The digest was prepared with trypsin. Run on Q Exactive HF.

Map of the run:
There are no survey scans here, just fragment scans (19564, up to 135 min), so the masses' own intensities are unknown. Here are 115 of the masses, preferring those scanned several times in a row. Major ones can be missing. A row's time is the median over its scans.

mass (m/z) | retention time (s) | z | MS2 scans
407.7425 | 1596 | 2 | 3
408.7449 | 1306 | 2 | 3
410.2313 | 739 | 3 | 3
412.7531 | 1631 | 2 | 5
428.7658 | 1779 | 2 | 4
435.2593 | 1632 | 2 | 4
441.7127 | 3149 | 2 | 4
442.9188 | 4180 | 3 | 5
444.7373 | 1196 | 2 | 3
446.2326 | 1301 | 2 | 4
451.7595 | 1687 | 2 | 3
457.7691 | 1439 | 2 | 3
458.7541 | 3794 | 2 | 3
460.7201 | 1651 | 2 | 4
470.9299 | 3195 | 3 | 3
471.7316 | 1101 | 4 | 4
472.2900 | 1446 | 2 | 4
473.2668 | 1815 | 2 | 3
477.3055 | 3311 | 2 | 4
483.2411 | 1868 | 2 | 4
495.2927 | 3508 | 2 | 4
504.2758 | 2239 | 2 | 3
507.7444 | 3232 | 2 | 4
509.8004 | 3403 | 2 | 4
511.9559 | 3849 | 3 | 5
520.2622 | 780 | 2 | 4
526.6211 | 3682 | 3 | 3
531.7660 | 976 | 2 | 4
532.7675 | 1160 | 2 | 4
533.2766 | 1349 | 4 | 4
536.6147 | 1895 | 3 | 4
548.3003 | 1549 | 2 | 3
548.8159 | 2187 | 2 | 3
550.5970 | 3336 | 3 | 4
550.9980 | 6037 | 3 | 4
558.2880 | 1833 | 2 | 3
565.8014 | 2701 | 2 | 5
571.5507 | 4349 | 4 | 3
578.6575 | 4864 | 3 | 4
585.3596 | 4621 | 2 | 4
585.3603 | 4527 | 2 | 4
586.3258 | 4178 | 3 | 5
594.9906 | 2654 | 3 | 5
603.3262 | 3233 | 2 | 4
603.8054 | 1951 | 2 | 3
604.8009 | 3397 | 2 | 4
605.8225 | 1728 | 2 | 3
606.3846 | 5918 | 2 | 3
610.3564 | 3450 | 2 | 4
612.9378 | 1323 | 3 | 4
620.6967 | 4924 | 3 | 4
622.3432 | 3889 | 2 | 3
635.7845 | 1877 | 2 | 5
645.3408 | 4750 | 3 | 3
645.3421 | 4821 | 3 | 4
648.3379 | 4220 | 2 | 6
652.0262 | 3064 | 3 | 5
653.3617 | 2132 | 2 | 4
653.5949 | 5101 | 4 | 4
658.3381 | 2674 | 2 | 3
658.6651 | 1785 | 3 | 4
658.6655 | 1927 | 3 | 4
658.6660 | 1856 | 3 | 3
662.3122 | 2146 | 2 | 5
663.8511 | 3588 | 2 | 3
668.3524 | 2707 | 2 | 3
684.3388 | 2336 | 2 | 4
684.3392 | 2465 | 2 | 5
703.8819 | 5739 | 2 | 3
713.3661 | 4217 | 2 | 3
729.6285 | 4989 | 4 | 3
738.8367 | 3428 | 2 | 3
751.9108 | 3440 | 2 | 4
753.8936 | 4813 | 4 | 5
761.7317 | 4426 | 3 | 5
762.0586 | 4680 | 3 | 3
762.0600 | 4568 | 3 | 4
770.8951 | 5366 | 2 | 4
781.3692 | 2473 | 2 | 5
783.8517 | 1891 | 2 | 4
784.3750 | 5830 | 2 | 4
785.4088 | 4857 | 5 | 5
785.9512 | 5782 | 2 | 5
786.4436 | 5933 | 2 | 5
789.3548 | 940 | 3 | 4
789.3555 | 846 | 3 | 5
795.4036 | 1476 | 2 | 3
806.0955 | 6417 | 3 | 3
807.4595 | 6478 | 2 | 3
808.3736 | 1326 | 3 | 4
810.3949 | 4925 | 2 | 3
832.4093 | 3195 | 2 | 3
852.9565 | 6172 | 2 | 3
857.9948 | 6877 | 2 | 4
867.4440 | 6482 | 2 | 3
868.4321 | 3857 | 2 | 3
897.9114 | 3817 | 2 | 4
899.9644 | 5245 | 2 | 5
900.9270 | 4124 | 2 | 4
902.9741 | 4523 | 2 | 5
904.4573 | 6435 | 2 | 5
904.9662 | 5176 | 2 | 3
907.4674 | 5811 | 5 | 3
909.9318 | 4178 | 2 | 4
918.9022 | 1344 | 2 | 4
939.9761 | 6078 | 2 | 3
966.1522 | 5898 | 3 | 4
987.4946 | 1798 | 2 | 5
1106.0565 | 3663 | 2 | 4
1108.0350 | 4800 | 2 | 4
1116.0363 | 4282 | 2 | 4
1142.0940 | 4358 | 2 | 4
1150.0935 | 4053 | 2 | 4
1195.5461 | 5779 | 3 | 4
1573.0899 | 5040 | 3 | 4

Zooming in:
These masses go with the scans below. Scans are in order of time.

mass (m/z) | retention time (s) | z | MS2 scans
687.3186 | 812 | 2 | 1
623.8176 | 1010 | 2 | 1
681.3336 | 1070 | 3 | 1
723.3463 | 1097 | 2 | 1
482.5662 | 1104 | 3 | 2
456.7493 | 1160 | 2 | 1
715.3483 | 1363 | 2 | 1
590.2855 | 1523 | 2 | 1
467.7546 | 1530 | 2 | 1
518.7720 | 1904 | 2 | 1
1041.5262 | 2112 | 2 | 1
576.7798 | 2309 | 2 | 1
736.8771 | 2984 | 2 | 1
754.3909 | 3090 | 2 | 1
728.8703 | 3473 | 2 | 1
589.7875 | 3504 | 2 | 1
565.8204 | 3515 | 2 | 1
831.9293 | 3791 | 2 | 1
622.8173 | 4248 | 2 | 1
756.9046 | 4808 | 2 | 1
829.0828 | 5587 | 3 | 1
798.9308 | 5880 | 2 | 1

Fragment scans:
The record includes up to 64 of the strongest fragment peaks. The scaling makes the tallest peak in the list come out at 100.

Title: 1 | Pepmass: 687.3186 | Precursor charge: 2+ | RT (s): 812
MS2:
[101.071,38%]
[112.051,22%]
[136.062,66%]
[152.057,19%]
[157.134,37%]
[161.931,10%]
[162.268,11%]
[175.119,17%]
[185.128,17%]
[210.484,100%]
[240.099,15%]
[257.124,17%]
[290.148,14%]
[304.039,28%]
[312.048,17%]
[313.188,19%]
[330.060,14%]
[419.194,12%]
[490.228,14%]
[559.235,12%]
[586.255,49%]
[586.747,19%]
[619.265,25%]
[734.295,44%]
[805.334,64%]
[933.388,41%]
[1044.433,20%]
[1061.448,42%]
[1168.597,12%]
Interpreted peaks:
175.119,y1 +R
290.148,y2 +D
419.194,y3 +E
490.228,y4 +A
619.265,y5 +E
101.071,immonium Q
Best candidate: NDQTKPAEAEDR - 90%

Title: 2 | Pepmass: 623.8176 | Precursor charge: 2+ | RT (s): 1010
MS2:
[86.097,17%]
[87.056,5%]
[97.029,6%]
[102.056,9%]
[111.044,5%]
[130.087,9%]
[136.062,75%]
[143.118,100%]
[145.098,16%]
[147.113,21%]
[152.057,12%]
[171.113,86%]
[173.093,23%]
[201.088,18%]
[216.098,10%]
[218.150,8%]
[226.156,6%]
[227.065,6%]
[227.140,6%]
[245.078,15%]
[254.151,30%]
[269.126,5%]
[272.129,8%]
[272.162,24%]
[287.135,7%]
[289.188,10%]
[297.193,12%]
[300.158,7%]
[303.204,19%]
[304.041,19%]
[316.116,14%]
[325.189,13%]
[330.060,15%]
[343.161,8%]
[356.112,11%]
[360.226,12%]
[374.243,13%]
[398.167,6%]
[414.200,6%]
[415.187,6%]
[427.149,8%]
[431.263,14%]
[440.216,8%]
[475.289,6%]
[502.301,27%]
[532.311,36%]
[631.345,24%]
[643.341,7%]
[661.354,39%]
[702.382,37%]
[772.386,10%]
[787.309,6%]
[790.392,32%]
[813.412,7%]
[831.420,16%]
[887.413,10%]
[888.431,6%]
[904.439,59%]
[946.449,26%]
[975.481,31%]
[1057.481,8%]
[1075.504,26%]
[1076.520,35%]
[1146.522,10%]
Interpreted peaks:
147.113,y1 +K
303.204,y3 +GV
374.243,y4 +A
475.289,y5 +T
532.311,y6 +G
661.354,y7 +E
790.392,y8 +E
904.439,y9 +N
975.481,y10 +A
1076.520,y11 +T
171.113,b2 +GL
272.162,b3 +T
130.087,y1-NH3
643.341,y7-H2O
772.386,y8-H2O
887.413,y9-NH3
254.151,b3-H2O
325.189,b4-H2O
440.216,b5-NH3
143.118,a2
145.098,TA-CO internal
173.093,TA internal
269.126,TAN-H2O internal
287.135,TAN internal
316.116,EEG internal
86.097,immonium L/I
87.056,immonium N
102.056,immonium E
Best candidate: GLTANEEGTAGVK - 99%

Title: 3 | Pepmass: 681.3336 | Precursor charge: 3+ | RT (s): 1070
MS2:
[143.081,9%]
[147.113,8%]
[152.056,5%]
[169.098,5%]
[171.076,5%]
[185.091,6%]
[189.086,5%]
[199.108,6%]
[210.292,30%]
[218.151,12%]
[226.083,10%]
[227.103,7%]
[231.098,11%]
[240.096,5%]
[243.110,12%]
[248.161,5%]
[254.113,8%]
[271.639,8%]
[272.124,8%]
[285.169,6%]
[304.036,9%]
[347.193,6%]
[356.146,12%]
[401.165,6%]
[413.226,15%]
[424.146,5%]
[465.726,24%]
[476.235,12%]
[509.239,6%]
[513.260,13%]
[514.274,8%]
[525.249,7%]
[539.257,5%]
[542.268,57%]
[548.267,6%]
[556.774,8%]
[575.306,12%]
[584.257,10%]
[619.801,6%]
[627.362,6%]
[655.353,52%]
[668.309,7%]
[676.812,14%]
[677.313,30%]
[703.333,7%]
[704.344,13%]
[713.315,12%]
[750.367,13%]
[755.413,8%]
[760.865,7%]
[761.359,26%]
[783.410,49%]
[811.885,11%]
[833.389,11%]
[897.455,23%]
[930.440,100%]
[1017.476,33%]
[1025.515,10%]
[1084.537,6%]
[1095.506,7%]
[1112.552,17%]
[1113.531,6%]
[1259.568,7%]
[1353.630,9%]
Interpreted peaks:
147.113,y1 +K
218.151,y2 +A
347.193,y3 +E
476.235,y4 +E
575.306,y5 +V
704.344,y6 +E
833.389,y7 +E
930.440,y8 +P
465.726,y8++
1017.476,y9 +S
509.239,y9++
1259.568,y11 +NQ
285.169,b2 +RQ
413.226,b3 +Q
542.268,b4 +E
271.639,b4++
655.353,b5 +L
783.410,b6 +Q
897.455,b7 +N
1025.515,b8 +Q
513.260,b8++
1112.552,b9 +S
556.774,b9++
525.249,b4-NH3
1095.506,b9-NH3
548.267,b9-NH3++
514.274,a4
627.362,a5
755.413,a6
185.091,SP internal
199.108,PE-CO internal
227.103,PE internal
243.110,QN internal
356.146,PEE internal
584.257,PEEVE internal
Best candidate: RQQELQNQSPEEVEEAK - 99%

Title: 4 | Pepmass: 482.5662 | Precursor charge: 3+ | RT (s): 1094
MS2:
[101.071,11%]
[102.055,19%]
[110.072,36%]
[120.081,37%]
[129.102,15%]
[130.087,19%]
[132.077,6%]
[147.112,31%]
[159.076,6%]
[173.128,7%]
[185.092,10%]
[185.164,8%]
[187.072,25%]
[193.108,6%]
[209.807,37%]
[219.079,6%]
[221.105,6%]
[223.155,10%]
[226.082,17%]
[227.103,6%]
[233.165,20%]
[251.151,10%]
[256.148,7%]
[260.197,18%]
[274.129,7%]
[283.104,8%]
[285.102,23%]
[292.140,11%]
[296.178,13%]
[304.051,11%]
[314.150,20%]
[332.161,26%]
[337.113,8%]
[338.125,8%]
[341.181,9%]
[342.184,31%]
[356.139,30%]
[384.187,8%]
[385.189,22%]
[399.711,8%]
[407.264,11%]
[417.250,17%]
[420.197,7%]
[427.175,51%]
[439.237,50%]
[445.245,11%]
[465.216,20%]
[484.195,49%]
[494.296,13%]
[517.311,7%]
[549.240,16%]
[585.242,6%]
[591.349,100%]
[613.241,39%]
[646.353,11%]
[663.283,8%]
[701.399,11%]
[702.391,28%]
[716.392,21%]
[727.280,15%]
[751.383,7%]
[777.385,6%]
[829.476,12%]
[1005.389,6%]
Interpreted peaks:
147.112,y1 +K
260.197,y2 +I
407.264,y3 +F
494.296,y4 +S
591.349,y5 +P
296.178,y5++
285.102,b2 +HM[Oxidation]
356.139,b3 +A
427.175,b4 +A
484.195,b5 +G
613.241,b6 +E
727.280,b7 +N
129.102,y1-H2O
130.087,y1-NH3
701.399,y6-H2O
221.105,b2-CH4SO
292.140,b3-CH4SO
338.125,b3-H2O
420.197,b5-CH4SO
549.240,b6-CH4SO
663.283,b7-CH4SO
585.242,b11-NH3++
159.076,GE-CO internal
185.092,PS internal
187.072,GE internal
219.079,M[Oxidation]A internal
314.150,PSF-H2O internal
332.161,PSF internal
445.245,PSFI internal
101.071,immonium Q
102.055,immonium E
110.072,immonium H
120.081,immonium F
Best candidate: HM[Oxidation]AAGENQPSFIK - 99%

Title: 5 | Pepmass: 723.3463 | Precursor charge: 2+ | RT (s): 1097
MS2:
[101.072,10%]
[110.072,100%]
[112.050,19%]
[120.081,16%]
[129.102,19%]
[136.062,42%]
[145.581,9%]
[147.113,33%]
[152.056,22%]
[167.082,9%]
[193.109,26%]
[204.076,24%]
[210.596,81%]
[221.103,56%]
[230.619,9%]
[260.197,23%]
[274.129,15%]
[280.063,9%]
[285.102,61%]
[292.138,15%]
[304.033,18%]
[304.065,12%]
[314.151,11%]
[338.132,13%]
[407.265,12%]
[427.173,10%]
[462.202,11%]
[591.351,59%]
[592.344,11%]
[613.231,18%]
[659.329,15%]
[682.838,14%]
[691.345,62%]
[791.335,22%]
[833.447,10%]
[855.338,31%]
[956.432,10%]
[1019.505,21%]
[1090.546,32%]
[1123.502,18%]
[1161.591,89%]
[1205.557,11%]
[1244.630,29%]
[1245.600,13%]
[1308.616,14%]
Same neutral mass as scan 4, in a different charge state and at about the same time. The peaks in common include that scan's b2, b4, b6, y1, y2, y3 and y5.
Interpreted peaks:
147.113,y1 +K
260.197,y2 +I
407.265,y3 +F
591.351,y5 +PS
833.447,y7 +NQ
1019.505,y9 +GE
1090.546,y10 +A
1161.591,y11 +A
1308.616,y12 +M[Oxidation]
285.102,b2 +HM[Oxidation]
427.173,b4 +AA
613.231,b6 +GE
855.338,b8 +NQ
129.102,y1-H2O
1244.630,y12-CH4SO
221.103,b2-CH4SO
292.138,b3-CH4SO
338.132,b3-H2O
791.335,b8-CH4SO
691.345,p-CH4SO++
101.072,immonium Q
110.072,immonium H
120.081,immonium F
Best candidate: HM[Oxidation]AAGENQPSFIK - 99%

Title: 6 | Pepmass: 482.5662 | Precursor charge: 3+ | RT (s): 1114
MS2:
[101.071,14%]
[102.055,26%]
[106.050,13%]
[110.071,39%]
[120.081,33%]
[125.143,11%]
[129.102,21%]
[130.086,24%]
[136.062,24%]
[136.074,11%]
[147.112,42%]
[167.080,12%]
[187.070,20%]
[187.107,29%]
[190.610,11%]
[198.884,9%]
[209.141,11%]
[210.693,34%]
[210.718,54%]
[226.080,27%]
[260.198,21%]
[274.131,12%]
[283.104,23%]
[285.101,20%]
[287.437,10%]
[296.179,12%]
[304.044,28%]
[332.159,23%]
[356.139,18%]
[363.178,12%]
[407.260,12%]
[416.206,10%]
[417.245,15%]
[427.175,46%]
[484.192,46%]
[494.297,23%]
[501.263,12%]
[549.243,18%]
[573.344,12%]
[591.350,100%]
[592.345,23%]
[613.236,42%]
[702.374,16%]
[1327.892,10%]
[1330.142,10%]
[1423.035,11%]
The same precursor as scan 4 and at about the same time. Recurring here: scan 4's b5, b6, y1, y2, y3, y4, y5 and y5++.
Interpreted peaks:
147.112,y1 +K
260.198,y2 +I
407.260,y3 +F
494.297,y4 +S
591.350,y5 +P
296.179,y5++
285.101,b2 +HM[Oxidation]
356.139,b3 +A
427.175,b4 +A
484.192,b5 +G
613.236,b6 +E
129.102,y1-H2O
130.086,y1-NH3
573.344,y5-H2O
702.374,y6-NH3
501.263,y9-H2O++
363.178,b4-CH4SO
549.243,b6-CH4SO
187.070,GE internal
332.159,PSF internal
101.071,immonium Q
102.055,immonium E
110.071,immonium H
120.081,immonium F
Best candidate: HM[Oxidation]AAGENQPSFIK - 99%

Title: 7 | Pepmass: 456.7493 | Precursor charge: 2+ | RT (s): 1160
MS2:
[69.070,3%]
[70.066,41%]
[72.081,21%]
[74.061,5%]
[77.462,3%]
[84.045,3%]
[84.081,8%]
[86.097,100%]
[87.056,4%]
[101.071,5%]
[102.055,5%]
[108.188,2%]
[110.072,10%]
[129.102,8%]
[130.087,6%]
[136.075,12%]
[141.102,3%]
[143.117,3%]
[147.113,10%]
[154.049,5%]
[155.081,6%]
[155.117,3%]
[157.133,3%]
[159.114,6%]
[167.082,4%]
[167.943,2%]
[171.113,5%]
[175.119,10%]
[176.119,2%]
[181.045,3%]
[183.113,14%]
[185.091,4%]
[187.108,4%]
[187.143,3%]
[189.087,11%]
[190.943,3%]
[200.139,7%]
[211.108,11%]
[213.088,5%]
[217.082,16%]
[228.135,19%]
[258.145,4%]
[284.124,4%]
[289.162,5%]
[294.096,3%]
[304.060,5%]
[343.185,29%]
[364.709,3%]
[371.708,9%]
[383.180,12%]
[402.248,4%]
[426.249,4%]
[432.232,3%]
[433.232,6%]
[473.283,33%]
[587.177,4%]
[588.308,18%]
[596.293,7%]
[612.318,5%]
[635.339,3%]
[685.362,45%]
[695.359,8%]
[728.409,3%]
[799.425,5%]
Interpreted peaks:
175.119,y1 +R
289.162,y2 +N
402.248,y3 +L
473.283,y4 +A
588.308,y5 +D
685.362,y6 +P
343.185,y6++
228.135,b2 +IN
211.108,b2-NH3
200.139,a2
185.091,PD-CO internal
213.088,PD internal
284.124,PDA internal
70.066,immonium P
86.097,immonium L/I
87.056,immonium N
Best candidate: INPDALNR - 99%

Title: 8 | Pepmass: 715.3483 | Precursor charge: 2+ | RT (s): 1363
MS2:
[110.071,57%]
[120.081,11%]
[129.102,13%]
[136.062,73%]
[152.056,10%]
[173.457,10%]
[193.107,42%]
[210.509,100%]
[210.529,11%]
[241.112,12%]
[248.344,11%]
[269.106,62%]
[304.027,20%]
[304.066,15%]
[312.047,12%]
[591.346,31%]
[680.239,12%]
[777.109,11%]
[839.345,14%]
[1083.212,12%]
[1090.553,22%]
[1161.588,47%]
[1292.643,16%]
Relative to scan 5, the neutral mass is about 16.00 Da lighter. Shared peaks include that scan's y5, y10 and y11. Moved by the same mass: that scan's b2 to 269.106, b8 to 839.345.
Interpreted peaks:
591.346,y5
1090.553,y10
1161.588,y11 +A
269.106,b2 +HM
839.345,b8
129.102,y1-H2O
241.112,a2
110.071,immonium H
120.081,immonium F
Best candidate: HMAAGENQPSFIK - 90%

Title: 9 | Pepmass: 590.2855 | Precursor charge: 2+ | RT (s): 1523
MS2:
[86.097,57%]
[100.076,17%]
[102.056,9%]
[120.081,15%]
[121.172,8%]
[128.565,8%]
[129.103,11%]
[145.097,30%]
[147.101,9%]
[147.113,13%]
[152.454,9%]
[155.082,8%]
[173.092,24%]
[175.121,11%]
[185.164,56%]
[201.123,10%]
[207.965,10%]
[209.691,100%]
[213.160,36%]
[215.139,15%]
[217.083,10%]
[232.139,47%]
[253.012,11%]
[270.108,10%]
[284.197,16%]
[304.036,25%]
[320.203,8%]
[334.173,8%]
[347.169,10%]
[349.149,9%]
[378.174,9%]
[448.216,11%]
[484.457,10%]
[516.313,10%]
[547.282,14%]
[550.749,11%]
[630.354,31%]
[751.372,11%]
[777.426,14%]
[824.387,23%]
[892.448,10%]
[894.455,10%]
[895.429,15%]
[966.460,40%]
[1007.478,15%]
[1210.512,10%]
Interpreted peaks:
147.113,y1 +K
516.313,y5
630.354,y6 +N
777.426,y7 +F
892.448,y8 +D
1007.478,y9 +D
173.092,b2 +AT
129.103,y1-H2O
155.082,b2-H2O
270.108,b3-H2O
145.097,a2
86.097,immonium L/I
120.081,immonium F
Best candidate: ATDDFNGAQLK - 99%

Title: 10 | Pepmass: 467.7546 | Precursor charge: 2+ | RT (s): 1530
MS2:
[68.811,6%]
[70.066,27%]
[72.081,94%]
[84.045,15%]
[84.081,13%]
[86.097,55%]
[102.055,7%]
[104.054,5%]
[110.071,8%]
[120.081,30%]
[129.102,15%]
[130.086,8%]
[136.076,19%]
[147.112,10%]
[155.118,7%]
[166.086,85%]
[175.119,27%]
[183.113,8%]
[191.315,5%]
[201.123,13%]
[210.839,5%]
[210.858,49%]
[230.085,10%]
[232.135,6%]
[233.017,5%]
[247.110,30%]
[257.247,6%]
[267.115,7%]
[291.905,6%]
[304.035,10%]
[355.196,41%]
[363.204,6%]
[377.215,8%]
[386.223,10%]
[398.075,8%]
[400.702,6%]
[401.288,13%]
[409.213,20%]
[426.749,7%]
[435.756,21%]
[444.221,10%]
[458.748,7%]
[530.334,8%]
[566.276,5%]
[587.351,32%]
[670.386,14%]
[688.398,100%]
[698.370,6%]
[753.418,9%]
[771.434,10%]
Interpreted peaks:
175.119,y1 +R
401.288,y3 +LL
530.334,y4 +E
587.351,y5 +G
688.398,y6 +T
247.110,b2 +VM[Oxidation]
670.386,y6-H2O
771.434,y7-CH4SO
409.213,y7-H2O++
183.113,b2-CH4SO
435.756,p-CH4SO++
458.748,p-H2O++
72.081,immonium V
84.045,immonium E-H2O
86.097,immonium L/I
102.055,immonium E
104.054,immonium M
Best candidate: VM[Oxidation]TGELLR - 99%

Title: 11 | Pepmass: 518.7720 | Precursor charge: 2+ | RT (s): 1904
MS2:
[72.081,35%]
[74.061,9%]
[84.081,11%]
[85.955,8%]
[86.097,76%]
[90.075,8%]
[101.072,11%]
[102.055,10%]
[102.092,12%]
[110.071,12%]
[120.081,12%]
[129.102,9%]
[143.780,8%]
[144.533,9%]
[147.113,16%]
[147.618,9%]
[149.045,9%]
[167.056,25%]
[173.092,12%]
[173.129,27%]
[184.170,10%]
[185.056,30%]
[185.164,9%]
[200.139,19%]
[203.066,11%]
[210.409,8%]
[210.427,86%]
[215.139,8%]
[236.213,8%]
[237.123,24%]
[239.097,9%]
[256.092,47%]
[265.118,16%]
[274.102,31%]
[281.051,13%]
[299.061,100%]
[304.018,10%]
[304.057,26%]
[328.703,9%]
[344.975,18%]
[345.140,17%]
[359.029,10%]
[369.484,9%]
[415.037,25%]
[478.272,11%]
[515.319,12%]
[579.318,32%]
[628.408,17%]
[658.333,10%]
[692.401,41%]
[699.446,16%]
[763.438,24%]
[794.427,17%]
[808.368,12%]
Interpreted peaks:
147.113,y1 +K
478.272,y4 +AM[Oxidation]L
579.318,y5 +T
692.401,y6 +L
763.438,y7 +A
203.066,b2 +DS
274.102,b3 +A
345.140,b4 +A
129.102,y1-H2O
515.319,y5-CH4SO
185.056,b2-H2O
256.092,b3-H2O
74.061,immonium T
84.081,immonium K-NH3
86.097,immonium L/I
Best candidate: DSAALTAM[Oxidation]LK - 99%

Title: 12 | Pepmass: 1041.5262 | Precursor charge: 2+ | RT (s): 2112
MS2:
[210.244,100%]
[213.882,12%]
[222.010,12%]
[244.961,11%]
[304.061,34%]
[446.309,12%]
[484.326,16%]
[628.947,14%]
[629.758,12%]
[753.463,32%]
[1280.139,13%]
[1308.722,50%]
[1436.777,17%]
Interpreted peaks:
484.326,y4
753.463,y7 +PAT
1308.722,y13
1436.777,y15 +GA
Best candidate: EAESASAGAPTGQTAPATPVLR - 60%

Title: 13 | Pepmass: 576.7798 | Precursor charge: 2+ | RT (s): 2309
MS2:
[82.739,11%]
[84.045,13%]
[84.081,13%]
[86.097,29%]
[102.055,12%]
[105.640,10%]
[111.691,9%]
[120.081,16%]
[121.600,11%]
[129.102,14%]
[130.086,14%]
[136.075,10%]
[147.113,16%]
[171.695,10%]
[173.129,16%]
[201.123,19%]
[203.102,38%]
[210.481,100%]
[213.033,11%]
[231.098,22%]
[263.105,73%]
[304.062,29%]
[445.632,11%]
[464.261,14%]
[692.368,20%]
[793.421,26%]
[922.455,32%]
Interpreted peaks:
464.261,y4
692.368,y6 +DI
793.421,y7 +T
922.455,y8 +E
231.098,b2 +TE
203.102,a2
84.045,immonium E-H2O
86.097,immonium L/I
102.055,immonium E
120.081,immonium F
Best candidate: TEETDIAAFR - 90%

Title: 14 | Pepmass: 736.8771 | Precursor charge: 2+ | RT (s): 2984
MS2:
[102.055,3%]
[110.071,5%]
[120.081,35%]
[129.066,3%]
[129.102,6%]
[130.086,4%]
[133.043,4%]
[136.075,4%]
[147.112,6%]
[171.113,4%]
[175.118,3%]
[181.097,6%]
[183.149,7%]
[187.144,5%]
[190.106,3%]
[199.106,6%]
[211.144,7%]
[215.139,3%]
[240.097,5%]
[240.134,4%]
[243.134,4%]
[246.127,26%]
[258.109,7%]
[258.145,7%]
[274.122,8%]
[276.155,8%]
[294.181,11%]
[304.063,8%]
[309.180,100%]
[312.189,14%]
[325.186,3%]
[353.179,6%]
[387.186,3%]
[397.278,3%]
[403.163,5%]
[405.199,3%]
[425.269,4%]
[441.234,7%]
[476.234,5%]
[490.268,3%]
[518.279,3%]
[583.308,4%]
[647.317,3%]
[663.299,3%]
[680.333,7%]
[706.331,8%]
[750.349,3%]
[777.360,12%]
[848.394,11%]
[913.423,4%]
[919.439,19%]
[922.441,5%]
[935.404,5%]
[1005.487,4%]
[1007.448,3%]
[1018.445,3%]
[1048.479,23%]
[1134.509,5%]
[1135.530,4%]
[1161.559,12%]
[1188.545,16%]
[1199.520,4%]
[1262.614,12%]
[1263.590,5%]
Interpreted peaks:
147.112,y1 +K
276.155,y2 +E
405.199,y3 +E
476.234,y4 +A
706.331,y6 +TE
777.360,y7 +A
848.394,y8 +A
919.439,y9 +A
1048.479,y10 +E
1161.559,y11 +I
1262.614,y12 +T
680.333,y13++ +P
211.144,b2 +LP
312.189,b3 +T
425.269,b4 +I
129.102,y1-H2O
130.086,y1-NH3
258.145,y2-H2O
387.186,y3-H2O
294.181,b3-H2O
183.149,a2
397.278,a4
441.234,PTIE internal
583.308,PTIEAA internal
102.055,immonium E
Best candidate: LPTIEAAATEAEEK - 99%

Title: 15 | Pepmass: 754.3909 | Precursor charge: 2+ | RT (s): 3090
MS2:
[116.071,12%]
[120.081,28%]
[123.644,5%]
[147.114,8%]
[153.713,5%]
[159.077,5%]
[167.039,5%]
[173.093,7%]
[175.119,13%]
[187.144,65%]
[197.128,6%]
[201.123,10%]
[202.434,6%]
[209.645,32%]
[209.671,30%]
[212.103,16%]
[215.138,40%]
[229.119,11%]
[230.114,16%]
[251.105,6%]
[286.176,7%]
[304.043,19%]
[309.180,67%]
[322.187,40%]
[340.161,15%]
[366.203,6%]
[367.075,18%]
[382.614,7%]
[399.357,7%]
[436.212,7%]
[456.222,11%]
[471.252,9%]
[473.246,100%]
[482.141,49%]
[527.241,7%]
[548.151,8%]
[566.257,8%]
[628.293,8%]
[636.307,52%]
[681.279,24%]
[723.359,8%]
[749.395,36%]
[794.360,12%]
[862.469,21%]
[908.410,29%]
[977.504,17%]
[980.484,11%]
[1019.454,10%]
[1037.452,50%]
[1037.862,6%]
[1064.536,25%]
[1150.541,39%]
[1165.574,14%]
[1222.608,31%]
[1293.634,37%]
Interpreted peaks:
175.119,y1 +R
473.246,y4 +PSN
636.307,y5 +Y
749.395,y6 +L
862.469,y7 +L
977.504,y8 +D
1064.536,y9 +S
1165.574,y10 +T
1222.608,y11 +G
1293.634,y12 +A
215.138,b2 +TL
286.176,b3 +A
456.222,y4-NH3
197.128,b2-H2O
628.293,b7-H2O
187.144,a2
159.077,GT internal
201.123,DL-CO internal
229.119,DL internal
Best candidate: TLAGTSDLLYPSNR - 99%
Likely co-fragmented peptide: AGTQIENIDEDFR (2+), giving b3 230.114, y2 322.187, y4 566.257, y5 681.279, y7 908.410, y8 1037.452, y9 1150.541

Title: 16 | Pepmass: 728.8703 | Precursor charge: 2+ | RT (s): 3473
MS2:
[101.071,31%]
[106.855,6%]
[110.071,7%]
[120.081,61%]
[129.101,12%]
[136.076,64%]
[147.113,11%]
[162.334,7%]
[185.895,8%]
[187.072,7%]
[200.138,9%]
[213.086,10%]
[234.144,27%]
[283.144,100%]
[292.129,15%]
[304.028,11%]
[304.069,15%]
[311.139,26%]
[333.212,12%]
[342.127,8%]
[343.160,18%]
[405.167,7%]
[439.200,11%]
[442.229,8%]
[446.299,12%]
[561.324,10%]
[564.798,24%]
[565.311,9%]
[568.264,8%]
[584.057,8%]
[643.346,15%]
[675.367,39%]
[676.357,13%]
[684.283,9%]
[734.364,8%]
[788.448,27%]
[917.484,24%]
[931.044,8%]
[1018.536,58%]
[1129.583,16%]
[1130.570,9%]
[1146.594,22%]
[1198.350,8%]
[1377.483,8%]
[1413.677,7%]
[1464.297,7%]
Interpreted peaks:
147.113,y1 +K
234.144,y2 +S
333.212,y3 +V
446.299,y4 +L
561.324,y5 +D
675.367,y6 +N
788.448,y7 +I
917.484,y8 +E
1018.536,y9 +T
1146.594,y10 +Q
311.139,b2 +FY
439.200,b3 +Q
129.101,y1-H2O
1129.583,y10-NH3
564.798,y10-H2O++
283.144,a2
292.129,YQ internal
343.160,IND internal
442.229,NDLV internal
101.071,immonium Q
120.081,immonium F
136.076,immonium Y
Best candidate: FYQTEINDLVSK - 99%

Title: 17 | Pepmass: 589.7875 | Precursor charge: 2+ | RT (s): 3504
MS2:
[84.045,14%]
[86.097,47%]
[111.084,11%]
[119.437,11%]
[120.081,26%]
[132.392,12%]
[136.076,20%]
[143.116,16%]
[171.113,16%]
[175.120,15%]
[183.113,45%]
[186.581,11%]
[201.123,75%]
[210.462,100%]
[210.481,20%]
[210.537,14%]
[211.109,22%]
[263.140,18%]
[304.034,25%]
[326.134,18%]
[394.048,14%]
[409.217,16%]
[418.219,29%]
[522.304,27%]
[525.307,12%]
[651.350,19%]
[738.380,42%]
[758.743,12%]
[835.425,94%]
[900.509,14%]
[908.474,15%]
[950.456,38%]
Interpreted peaks:
175.120,y1 +R
409.217,y3 +FS
522.304,y4 +L
651.350,y5 +E
738.380,y6 +S
835.425,y7 +P
418.219,y7++
950.456,y8 +D
211.109,b2-H2O
326.134,b3-H2O
201.123,a2
84.045,immonium E-H2O
86.097,immonium L/I
120.081,immonium F
Best candidate: EVDPSELFSR - 99%

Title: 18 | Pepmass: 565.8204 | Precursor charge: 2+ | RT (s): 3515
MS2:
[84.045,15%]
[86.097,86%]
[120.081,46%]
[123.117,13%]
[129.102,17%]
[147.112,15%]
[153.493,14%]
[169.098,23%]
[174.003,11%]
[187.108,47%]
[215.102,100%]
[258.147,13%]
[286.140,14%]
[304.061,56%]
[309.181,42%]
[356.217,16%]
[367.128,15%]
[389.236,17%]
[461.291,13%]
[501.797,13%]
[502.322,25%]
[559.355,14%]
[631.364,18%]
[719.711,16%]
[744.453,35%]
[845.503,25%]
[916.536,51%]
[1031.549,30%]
Interpreted peaks:
147.112,y1 +K
389.236,y3 +LE
502.322,y4 +L
631.364,y5 +E
744.453,y6 +L
845.503,y7 +T
916.536,y8 +A
1031.549,y9 +D
215.102,b2 +VD
286.140,b3 +A
129.102,y1-H2O
187.108,a2
258.147,a3
356.217,LEL internal
84.045,immonium E-H2O
86.097,immonium L/I
Best candidate: VDATLELLEK - 99%

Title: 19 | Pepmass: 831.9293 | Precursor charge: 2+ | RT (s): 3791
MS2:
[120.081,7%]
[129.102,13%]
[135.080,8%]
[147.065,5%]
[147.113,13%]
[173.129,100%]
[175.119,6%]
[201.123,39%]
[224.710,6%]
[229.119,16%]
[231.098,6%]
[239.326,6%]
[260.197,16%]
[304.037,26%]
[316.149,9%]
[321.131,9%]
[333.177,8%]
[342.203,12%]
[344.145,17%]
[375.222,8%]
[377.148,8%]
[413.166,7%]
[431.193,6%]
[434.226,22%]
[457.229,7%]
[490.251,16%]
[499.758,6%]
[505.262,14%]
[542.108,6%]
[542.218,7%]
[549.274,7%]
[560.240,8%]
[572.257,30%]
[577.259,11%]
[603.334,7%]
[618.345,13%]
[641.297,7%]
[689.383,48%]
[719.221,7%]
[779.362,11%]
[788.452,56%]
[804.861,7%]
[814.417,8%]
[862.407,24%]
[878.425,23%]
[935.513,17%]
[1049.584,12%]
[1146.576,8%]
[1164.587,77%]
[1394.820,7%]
Interpreted peaks: -
Best candidate: unidentified

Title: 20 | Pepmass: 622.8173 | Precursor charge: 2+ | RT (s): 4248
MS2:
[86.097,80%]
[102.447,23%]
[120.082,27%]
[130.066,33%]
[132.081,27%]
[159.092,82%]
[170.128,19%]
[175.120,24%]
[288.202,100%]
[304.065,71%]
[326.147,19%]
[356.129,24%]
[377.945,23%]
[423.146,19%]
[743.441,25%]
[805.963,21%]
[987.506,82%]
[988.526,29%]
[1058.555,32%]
Interpreted peaks:
175.120,y1 +R
288.202,y2 +L
743.441,y6
987.506,y8 +DE
1058.555,y9 +A
86.097,immonium L/I
159.092,immonium W
Best candidate: WADENILDLR - 99%

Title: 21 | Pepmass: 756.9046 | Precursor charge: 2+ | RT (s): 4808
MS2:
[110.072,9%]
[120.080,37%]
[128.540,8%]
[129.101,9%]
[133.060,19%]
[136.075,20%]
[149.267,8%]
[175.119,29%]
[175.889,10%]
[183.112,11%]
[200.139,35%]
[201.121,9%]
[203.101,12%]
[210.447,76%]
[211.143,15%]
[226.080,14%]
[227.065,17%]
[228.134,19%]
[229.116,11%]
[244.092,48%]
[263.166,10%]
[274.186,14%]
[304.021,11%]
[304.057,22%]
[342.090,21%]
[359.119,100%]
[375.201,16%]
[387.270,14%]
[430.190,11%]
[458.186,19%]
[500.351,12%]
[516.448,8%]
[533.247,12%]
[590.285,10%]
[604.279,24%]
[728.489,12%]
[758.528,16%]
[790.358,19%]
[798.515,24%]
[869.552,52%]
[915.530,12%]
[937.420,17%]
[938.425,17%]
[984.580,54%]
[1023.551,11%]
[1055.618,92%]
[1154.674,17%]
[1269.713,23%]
Interpreted peaks:
175.119,y1 +R
274.186,y2 +V
387.270,y3 +L
500.351,y4 +L
798.515,y7 +ANL
869.552,y8 +A
984.580,y9 +D
1055.618,y10 +A
1269.713,y12 +DV
244.092,b2 +DQ
359.119,b3 +D
458.186,b4 +V
226.080,b2-H2O
227.065,b2-NH3
342.090,b3-NH3
430.190,a4
200.139,NL-CO internal
228.134,NL internal
Best candidate: DQDVADAANLLLVR - 99%

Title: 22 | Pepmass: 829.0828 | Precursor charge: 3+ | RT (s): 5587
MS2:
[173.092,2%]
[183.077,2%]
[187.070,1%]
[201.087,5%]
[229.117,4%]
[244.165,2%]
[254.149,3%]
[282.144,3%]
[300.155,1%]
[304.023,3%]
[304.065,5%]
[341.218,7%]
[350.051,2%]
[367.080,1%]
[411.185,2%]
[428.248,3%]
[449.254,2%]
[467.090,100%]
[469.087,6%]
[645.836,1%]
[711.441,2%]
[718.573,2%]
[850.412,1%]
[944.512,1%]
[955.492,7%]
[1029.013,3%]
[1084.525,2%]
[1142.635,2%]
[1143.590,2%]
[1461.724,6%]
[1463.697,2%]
Interpreted peaks:
244.165,y2 +PK
341.218,y3 +P
428.248,y4 +S
711.441,y7 +IGI
1461.724,y13
850.412,y15++ +TH
955.492,y17++ +PL
1029.013,y18++ +F
201.087,b2 +EA
300.155,b3 +V
1084.525,y19-H2O++
183.077,b2-H2O
282.144,b3-H2O
411.185,b4-H2O
173.092,a2
449.254,PLTH internal
Best candidate: EAVEFPLTHPEFFDDIGISPPK - 90%

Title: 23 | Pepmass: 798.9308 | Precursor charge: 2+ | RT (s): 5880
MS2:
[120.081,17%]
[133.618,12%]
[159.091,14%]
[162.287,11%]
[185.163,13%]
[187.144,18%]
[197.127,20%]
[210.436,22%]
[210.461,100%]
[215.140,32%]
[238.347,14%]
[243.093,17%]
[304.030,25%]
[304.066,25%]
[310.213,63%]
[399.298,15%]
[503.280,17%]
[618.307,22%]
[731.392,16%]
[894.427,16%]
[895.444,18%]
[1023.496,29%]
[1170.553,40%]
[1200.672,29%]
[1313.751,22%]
Interpreted peaks:
503.280,y4
618.307,y5 +D
731.392,y6 +L
1023.496,y8 +EY
1170.553,y9 +F
215.140,b2 +LT
197.127,b2-H2O
310.213,b3-H2O
187.144,a2
120.081,immonium F
Best candidate: LTLVFEYLDQDLK - 99%

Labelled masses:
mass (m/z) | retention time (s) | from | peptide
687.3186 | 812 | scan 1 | NDQTKPAEAEDR
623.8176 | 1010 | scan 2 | GLTANEEGTAGVK
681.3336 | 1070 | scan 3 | RQQELQNQSPEEVEEAK
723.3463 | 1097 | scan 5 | HM[Oxidation]AAGENQPSFIK
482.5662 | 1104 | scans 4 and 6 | HM[Oxidation]AAGENQPSFIK
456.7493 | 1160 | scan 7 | INPDALNR
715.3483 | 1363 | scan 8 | HMAAGENQPSFIK
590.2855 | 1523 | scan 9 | ATDDFNGAQLK
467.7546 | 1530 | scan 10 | VM[Oxidation]TGELLR
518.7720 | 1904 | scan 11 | DSAALTAM[Oxidation]LK
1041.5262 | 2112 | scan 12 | EAESASAGAPTGQTAPATPVLR (uncertain)
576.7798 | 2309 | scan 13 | TEETDIAAFR
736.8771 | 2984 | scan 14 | LPTIEAAATEAEEK
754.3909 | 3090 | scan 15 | TLAGTSDLLYPSNR
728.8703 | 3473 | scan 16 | FYQTEINDLVSK
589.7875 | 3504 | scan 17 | EVDPSELFSR
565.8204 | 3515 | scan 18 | VDATLELLEK
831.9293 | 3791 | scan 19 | unassigned
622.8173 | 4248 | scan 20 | WADENILDLR
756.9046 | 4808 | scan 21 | DQDVADAANLLLVR
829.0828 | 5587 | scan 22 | EAVEFPLTHPEFFDDIGISPPK
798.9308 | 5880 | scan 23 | LTLVFEYLDQDLK